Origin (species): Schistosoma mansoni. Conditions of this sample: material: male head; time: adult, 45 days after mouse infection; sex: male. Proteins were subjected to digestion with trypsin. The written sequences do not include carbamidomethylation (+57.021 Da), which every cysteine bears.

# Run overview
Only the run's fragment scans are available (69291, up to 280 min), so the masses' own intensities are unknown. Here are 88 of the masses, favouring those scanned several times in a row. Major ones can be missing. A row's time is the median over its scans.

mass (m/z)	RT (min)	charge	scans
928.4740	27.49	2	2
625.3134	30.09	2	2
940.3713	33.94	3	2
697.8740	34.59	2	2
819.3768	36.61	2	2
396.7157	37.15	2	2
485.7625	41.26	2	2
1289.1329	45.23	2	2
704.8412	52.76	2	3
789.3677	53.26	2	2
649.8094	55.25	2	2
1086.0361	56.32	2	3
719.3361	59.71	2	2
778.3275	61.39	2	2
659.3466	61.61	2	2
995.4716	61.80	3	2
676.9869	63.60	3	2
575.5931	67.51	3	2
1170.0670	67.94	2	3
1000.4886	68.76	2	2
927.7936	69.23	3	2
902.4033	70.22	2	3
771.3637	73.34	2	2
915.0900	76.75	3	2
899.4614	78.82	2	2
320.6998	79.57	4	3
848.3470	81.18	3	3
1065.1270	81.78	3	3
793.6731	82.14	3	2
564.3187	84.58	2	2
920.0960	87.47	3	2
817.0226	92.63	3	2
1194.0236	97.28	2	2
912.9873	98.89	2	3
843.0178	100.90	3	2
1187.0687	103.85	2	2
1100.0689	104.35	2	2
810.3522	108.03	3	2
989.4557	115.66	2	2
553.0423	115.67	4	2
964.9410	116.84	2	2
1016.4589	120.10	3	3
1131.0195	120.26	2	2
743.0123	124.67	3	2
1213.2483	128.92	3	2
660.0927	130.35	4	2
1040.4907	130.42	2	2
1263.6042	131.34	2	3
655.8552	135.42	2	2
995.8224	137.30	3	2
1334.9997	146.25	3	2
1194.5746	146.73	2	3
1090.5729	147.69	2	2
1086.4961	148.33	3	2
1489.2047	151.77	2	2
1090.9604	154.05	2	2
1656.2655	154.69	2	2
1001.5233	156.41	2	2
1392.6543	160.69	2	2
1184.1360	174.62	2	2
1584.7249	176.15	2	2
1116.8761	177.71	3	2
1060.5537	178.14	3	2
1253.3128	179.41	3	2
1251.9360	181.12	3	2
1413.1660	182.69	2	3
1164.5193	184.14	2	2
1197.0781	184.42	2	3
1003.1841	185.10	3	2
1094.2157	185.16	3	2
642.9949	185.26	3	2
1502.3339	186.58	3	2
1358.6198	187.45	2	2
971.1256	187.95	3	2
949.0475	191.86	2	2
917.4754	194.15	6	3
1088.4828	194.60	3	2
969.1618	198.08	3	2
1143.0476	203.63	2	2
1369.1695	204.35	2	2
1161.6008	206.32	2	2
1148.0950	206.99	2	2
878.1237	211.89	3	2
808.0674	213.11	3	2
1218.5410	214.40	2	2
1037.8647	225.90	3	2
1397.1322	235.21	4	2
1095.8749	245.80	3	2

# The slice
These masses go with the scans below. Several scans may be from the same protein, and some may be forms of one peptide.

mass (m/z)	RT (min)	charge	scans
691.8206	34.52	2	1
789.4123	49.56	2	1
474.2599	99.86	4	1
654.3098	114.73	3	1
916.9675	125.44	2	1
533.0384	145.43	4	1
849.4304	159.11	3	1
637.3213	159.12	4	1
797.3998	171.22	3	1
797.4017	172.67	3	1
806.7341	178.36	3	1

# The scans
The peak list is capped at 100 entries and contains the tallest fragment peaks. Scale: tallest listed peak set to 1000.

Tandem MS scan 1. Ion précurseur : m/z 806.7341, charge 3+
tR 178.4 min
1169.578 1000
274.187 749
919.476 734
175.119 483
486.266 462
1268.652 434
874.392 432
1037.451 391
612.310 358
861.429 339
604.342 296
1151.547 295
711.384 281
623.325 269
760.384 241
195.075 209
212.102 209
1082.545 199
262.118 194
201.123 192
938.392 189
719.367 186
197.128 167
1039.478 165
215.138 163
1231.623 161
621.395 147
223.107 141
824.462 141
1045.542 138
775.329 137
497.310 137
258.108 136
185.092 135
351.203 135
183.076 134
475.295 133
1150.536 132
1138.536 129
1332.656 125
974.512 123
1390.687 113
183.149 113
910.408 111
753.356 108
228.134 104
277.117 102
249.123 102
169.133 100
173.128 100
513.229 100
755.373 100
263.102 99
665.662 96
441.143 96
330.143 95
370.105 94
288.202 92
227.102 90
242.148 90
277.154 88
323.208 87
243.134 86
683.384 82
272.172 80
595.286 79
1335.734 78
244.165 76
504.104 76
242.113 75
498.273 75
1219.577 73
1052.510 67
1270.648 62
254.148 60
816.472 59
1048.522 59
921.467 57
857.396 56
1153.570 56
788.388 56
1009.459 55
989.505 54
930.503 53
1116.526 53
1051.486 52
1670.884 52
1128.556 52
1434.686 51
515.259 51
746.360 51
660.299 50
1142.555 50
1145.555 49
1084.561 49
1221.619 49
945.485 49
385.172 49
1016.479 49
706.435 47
Putative peptide: VPASEQFDYLVSYLSDEATKR
Conf.: almost certain, 99%
Lower-ranked matches: none found
Interpreted peaks:
169.133 a2
175.119 y1
197.128 b2
385.172 int PASE
475.295 y4
513.229 int PASEQ
604.342 y5
660.299 int PASEQF
719.367 y6
788.388 y7-H2O
874.392 b8
919.476 y8
1009.459 a9
1037.451 b9
1082.545 y9
1150.536 b10
1151.547 y10-H2O
1169.578 y10
1268.652 y11
Likely co-fragmented peptide: EAGFPPGVFNVICGYGETTGEALTHHPDVR [z=4] - b3 258.108, y2 274.187, y4 486.266, y5 623.325, b8 755.373, y6 760.384, y7 861.429, y8 974.512, b10 1016.479, y11 1231.623, y12 1332.656

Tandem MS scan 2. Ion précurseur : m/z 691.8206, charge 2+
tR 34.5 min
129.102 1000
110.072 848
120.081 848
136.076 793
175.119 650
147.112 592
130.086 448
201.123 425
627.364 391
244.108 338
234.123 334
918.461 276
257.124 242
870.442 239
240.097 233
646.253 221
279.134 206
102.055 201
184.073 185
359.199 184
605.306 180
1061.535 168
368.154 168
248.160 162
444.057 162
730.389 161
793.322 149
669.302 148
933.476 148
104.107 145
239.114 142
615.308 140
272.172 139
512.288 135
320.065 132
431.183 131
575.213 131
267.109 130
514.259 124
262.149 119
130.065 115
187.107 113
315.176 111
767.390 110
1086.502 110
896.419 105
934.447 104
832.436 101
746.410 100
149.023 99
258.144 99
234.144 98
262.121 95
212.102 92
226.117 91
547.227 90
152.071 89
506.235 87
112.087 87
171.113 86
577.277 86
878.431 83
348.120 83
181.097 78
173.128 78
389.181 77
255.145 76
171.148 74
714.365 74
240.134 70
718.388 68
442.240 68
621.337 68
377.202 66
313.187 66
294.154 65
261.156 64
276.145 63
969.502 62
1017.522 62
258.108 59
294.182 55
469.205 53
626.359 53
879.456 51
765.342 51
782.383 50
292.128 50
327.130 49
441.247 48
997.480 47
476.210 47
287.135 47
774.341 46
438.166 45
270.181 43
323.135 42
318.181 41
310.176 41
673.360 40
Putative peptide: EQQTNLYM(+15.99)SPR
Conf.: almost certain, 99%
Lower-ranked matches: none found
Interpreted peaks:
102.055 a1
112.087 imm. R-NH3
136.076 imm. Y
175.119 y1
240.097 b2-H2O
255.145 y2-NH3
258.108 b2
272.172 y2
359.199 y3
368.154 b3-H2O
442.240 y4-CH4SO
469.205 b4-H2O
506.235 y4
605.306 y5-CH4SO
669.302 y5
718.388 y6-CH4SO
782.383 y6
878.431 y7-H2O
896.419 y7
933.476 y8-CH4SO
997.480 y8
1061.535 y9-CH4SO

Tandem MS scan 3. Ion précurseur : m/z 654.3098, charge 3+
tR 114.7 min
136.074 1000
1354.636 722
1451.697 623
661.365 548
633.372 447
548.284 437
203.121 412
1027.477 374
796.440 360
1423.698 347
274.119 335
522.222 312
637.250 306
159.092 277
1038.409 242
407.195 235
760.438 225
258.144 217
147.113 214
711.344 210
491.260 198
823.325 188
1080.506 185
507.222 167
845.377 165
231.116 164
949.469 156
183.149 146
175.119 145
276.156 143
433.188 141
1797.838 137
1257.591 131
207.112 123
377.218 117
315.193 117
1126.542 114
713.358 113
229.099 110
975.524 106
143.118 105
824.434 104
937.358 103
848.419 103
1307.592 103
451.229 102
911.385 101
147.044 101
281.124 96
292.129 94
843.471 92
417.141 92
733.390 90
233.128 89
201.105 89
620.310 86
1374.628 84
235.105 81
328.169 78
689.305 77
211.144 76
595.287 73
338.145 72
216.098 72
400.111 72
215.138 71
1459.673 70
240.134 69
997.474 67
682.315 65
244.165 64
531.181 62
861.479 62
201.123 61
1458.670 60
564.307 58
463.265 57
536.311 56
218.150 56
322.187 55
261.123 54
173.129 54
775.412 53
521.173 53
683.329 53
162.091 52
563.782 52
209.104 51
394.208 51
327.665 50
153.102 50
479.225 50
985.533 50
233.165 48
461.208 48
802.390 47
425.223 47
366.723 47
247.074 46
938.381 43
Putative peptide: no reliable match

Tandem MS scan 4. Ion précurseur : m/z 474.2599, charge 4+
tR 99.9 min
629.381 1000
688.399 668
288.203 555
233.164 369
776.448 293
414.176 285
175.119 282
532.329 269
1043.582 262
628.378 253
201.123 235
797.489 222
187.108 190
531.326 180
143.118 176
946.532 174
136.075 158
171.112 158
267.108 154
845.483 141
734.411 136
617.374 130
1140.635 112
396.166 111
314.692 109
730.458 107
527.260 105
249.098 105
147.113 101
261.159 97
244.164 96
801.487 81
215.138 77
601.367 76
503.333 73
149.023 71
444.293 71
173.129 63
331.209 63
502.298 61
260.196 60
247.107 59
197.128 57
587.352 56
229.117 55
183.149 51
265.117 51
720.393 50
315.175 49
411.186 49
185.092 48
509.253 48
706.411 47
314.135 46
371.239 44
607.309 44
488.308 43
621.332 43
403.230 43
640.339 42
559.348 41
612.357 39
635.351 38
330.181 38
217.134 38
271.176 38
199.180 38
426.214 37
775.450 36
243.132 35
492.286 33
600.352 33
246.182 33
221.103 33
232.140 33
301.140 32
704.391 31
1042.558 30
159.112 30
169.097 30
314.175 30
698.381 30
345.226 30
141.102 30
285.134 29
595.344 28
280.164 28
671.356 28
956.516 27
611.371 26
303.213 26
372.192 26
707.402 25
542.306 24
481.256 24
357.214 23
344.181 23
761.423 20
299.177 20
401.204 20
Putative peptide: EHFLLNPPTDINSLKR
Conf.: almost certain, 99%
Lower-ranked matches: none found
Interpreted peaks:
175.119 y1
249.098 b2-H2O
267.108 b2
303.213 y2
314.135 int PTD
357.214 y6-NH3^2
396.166 b3-H2O
411.186 int PPTD
414.176 b3
503.333 y4
509.253 b4-H2O
527.260 b4
617.374 y5
640.339 b5
730.458 y6
845.483 y7
946.532 y8
1043.582 y9
1140.635 y10

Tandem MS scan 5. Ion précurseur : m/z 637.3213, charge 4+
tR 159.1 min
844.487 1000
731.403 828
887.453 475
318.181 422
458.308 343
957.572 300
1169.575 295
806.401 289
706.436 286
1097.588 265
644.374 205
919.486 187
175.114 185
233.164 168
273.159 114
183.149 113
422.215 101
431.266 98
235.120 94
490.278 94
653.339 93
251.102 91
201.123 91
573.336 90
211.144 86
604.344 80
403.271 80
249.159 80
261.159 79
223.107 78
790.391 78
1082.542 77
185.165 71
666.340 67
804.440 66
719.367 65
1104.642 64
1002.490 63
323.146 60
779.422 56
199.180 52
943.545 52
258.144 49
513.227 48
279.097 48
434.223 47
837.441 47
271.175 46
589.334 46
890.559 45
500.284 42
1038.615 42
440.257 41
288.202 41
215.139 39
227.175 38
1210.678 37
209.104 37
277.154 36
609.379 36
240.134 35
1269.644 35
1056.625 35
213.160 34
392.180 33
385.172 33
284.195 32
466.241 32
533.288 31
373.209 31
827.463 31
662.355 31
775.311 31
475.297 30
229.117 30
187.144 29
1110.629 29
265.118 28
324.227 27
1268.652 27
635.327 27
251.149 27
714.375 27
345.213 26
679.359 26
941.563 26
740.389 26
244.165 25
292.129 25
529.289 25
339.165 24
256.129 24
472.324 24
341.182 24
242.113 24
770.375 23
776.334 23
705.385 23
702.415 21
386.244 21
Relative to scan 1, the neutral mass is about 128.08 Da heavier. Recurring here: scan 1's y4, y5, y6, y8, y9, y10 and y11. Shifted by that mass: that scan's b8 to 1002.490 (b9 here).
Putative peptide: KVPASEQFDYLVSYLSDEATKR
Conf.: almost certain, 99%
Lower-ranked matches: none found
Interpreted peaks:
211.144 b2-NH3
386.244 y3-H2O
475.297 y4
604.344 y5
719.367 y6
740.389 b7
806.401 y7
887.453 b8
919.486 y8
1002.490 b9
1082.542 y9
1169.575 y10
1268.652 y11

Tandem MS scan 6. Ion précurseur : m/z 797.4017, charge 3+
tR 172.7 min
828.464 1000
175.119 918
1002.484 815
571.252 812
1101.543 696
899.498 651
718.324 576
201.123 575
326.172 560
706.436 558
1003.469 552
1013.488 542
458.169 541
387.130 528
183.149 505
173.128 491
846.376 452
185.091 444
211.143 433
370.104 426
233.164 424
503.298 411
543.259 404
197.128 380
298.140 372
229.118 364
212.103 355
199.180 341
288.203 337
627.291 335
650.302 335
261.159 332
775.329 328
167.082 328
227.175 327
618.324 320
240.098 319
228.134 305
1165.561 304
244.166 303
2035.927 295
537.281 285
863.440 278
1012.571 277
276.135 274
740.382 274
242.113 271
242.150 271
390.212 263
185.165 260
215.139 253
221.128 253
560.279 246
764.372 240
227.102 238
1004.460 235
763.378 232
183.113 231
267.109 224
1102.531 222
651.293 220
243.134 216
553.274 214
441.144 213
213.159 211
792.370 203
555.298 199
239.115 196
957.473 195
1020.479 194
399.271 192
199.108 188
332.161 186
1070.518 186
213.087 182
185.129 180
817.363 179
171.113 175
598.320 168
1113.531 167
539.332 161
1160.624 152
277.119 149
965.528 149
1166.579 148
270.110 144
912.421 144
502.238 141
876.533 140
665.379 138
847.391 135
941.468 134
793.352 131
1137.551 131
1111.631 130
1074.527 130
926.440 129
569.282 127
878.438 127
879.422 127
Relative to scan 5, this peptide measures about 156.07 Da lighter. Recurring here: scan 5's b7 and b9. Shifted by that mass: scan 5's y10 to 1013.488 (y9 here).
Putative peptide: KVPASEQFDYLVSYLSDEATK
Conf.: highly likely, 90%
Lower-ranked matches: none found
Interpreted peaks:
211.143 b2-NH3
242.150 b5^2
650.302 y6
740.382 b7
763.378 y7
926.440 y8
1002.484 b9
1013.488 y9
1113.531 b20-H2O^2
1137.551 a10
1165.561 b10
Likely co-fragmented peptide: QQLSQHSPNVLFLAPIDLGWK [z=3] - y3 390.212, y4 503.298, y5 618.324, y7 828.464, y8 899.498, b9 1020.479

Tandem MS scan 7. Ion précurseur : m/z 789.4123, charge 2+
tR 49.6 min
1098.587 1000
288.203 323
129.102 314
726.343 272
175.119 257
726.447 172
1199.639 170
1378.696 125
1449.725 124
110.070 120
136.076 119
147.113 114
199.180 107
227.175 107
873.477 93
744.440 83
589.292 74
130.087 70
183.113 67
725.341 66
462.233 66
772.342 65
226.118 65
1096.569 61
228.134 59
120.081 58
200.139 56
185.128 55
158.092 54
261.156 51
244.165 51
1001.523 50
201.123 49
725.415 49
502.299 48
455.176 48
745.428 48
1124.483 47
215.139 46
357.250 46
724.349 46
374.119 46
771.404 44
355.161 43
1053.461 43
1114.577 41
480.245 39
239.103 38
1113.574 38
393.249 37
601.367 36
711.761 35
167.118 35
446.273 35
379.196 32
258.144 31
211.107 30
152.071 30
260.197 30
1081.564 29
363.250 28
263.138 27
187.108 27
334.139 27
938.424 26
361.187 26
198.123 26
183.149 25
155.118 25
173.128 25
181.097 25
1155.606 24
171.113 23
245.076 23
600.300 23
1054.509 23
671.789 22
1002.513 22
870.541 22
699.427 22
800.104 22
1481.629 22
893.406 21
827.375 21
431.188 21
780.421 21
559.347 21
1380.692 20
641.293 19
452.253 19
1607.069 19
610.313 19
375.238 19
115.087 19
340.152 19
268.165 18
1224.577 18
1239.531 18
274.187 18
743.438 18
Putative peptide: KAFREIVYM(+15.99)YNK
Conf.: highly likely, 90%
Lower-ranked matches: none found
Interpreted peaks:
120.081 imm. F
129.102 y1-H2O
130.087 y1-NH3
136.076 imm. Y
147.113 y1
183.113 b2-NH3
200.139 b2
261.156 y2
745.428 b6
1378.696 y10
1449.725 y11

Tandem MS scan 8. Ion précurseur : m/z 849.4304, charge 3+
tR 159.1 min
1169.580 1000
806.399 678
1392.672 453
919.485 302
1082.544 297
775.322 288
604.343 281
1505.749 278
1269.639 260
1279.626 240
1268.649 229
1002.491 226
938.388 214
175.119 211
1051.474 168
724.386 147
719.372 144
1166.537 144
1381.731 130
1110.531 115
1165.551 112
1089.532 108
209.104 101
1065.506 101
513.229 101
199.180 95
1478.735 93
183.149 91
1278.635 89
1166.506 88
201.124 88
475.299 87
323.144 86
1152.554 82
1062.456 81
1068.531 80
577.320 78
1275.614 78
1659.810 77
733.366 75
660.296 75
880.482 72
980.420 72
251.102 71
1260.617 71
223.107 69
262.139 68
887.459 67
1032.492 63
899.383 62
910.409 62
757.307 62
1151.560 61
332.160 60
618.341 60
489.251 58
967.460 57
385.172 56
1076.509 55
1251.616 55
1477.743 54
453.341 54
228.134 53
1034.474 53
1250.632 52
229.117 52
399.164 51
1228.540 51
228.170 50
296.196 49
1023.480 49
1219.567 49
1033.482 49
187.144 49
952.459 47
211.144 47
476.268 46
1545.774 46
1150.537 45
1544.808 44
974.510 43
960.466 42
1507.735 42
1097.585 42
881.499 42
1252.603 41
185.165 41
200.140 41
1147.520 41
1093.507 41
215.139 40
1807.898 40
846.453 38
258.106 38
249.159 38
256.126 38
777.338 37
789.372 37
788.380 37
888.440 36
Same neutral mass as scan 5, in a different charge state and at about the same time. Recurring here: that scan's y4, y5, y6, y7, y8, y9, y10 and y11.
Putative peptide: KVPASEQFDYLVSYLSDEATKR
Conf.: almost certain, 99%
Lower-ranked matches: none found
Interpreted peaks:
175.119 y1
201.124 int LS
211.144 b2-NH3
223.107 int SY-CO
228.170 b2
251.102 int SY
258.106 int EQ
385.172 int PASE
475.299 y4
513.229 int PASEQ
604.343 y5
660.296 int PASEQF
719.372 y6
788.380 y7-H2O
789.372 y7-NH3
806.399 y7
887.459 b8
919.485 y8
1002.491 b9
1032.492 y17^2
1082.544 y9
1151.560 y10-H2O
1152.554 y10-NH3
1165.551 b10
1169.580 y10
1250.632 y11-H2O
1251.616 y11-NH3
1260.617 b11-H2O
1268.649 y11
1278.635 b11
1381.731 y12
1544.808 y13
1659.810 y14

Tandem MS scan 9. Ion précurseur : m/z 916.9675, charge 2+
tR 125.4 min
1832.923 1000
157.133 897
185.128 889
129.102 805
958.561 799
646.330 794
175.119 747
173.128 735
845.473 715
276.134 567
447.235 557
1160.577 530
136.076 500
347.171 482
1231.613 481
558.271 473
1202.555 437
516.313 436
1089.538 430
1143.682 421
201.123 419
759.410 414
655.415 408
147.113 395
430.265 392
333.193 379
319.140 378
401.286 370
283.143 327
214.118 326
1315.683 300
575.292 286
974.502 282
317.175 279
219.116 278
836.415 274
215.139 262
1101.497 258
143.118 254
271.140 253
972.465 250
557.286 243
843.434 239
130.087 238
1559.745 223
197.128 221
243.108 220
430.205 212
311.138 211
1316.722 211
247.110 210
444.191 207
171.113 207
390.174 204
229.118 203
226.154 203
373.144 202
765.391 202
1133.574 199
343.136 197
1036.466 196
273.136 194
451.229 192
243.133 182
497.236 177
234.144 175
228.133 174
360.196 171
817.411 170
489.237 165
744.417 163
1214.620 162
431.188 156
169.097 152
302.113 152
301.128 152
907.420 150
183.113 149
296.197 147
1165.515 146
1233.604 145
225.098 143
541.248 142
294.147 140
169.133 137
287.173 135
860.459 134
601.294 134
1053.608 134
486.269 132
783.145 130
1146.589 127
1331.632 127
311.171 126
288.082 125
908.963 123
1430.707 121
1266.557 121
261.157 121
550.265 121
Putative peptide: AIVNGFAADNTLAQNWK
Conf.: almost certain, 99%
Lower-ranked matches: none found
Interpreted peaks:
129.102 y1-H2O
130.087 y1-NH3
147.113 y1
157.133 a2
185.128 b2
271.140 int VNG
276.134 int GFA
319.140 int NGF
333.193 y2
347.171 int GFAA
390.174 int NGFA
430.205 y3-NH3
447.235 y3
557.286 y4-H2O
558.271 y4-NH3
575.292 y4
646.330 y5
759.410 y6
843.434 y7-NH3
860.459 y7
974.502 y8
1089.538 y9
1160.577 y10
1231.613 y11
1832.923 p

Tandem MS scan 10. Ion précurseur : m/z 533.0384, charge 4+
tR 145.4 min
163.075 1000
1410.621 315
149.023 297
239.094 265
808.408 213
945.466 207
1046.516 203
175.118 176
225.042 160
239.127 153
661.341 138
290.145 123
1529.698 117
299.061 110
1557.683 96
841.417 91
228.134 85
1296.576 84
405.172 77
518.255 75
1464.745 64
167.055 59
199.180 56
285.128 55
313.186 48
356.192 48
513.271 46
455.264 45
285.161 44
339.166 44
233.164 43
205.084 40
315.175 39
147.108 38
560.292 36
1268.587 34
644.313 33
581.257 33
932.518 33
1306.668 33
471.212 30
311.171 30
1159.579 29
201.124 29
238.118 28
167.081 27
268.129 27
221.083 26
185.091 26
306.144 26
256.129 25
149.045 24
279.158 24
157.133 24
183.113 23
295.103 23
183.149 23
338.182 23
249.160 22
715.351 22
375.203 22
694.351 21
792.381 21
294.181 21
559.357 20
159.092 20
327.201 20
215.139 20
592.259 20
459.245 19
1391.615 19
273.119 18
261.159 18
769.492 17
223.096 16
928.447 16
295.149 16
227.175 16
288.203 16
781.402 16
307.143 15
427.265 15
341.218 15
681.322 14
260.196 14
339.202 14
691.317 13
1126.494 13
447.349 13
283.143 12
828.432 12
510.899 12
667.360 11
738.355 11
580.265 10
Putative peptide: VQGVAIPSAFLTHFTTFHR
Conf.: highly likely, 95%
Lower-ranked matches: none found
Interpreted peaks:
175.118 y1
228.134 b2
238.118 int PSA-H2O
256.129 int PSA
268.129 b3-NH3
295.149 y2-NH3
306.144 int SAF
341.218 int GVAI
356.192 int QGVA
427.265 a5
455.264 b5
459.245 y3
560.292 y4
644.313 y5-NH3
661.341 y5
781.402 y13^2
808.408 y6
928.447 y7-NH3
945.466 y7
1046.516 y8
1306.668 y10
1464.745 y12

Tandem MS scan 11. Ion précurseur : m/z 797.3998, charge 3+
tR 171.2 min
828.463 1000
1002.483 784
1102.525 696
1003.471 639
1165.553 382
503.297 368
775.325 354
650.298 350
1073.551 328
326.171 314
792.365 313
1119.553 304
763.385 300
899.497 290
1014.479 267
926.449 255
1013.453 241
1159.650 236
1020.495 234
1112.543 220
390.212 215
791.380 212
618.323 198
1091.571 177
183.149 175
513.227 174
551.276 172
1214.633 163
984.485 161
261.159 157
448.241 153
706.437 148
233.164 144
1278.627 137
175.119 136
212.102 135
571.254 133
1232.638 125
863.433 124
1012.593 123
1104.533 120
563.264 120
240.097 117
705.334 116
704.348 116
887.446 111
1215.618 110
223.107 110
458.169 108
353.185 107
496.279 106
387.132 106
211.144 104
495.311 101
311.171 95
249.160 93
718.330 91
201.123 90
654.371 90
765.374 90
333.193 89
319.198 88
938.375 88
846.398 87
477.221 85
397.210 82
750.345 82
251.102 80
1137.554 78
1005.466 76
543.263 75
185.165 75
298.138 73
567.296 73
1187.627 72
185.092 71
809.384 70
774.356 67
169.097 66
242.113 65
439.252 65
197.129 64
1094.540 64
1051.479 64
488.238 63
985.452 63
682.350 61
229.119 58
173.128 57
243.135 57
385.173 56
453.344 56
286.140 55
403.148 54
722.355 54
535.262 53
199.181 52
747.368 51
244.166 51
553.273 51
The same precursor as scan 6. The peaks in common include that scan's b9, b10, y6, y7 and y8.
Putative peptide: KVPASEQFDYLVSYLSDEATK
Conf.: almost certain, 99%
Lower-ranked matches: none found
Interpreted peaks:
211.144 b2-NH3
319.198 y3
385.173 int PASE
403.148 int SDEA
448.241 y4
513.227 int PASEQ
563.264 y5
650.298 y6
763.385 y7
791.380 p-H2O^3
887.446 b8
926.449 y8
984.485 b9-H2O
985.452 b9-NH3
1002.483 b9
1094.540 y10-H2O
1112.543 y10
1137.554 a10
1165.553 b10
1278.627 b11
Likely co-fragmented peptide: QQLSQHSPNVLFLAPIDLGWK [z=3] - y2 333.193, y3 390.212, y4 503.297, y5 618.323, b6 722.355, b7 809.384, y7 828.463, y8 899.497, b10 1119.553, y10 1159.650, b11 1232.638

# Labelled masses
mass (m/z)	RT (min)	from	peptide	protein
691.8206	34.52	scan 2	EQQTNLYM(+15.99)SPR	Putative mitochondrial 39S ribosomal protein L39 (A0A3Q0KRS7)
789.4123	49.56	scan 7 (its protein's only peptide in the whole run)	KAFREIVYM(+15.99)YNK	Coiled-coil domain-containing protein (A0A3Q0KMN0) (rests on one peptide)
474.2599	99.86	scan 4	EHFLLNPPTDINSLKR	RNA-directed DNA polymerase (Q6IFU0)
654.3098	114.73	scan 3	unlabelled	-
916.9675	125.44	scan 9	AIVNGFAADNTLAQNWK	RNA-directed DNA polymerase (Q6IFU0)
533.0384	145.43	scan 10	VQGVAIPSAFLTHFTTFHR	Putative mitochondrial 39S ribosomal protein L39 (A0A3Q0KRS7)
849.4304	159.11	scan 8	KVPASEQFDYLVSYLSDEATKR	RNA-directed DNA polymerase (Q6IFU0)
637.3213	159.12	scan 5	KVPASEQFDYLVSYLSDEATKR	RNA-directed DNA polymerase (Q6IFU0)
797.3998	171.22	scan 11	KVPASEQFDYLVSYLSDEATK	RNA-directed DNA polymerase (Q6IFU0)
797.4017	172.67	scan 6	KVPASEQFDYLVSYLSDEATK	RNA-directed DNA polymerase (Q6IFU0)
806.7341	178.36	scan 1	VPASEQFDYLVSYLSDEATKR	RNA-directed DNA polymerase (Q6IFU0)

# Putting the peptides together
- Scans 1, 4, 5, 6, 8, 9 and 11: 5 peptides of RNA-directed DNA polymerase (Q6IFU0). These scans cover residues 53-91 and 163-178 of its 1382 residues.
- Scans 2 and 10: 2 peptides of Putative mitochondrial 39S ribosomal protein L39 (A0A3Q0KRS7). These scans cover residues 40-50 and 315-333 of its 356 residues.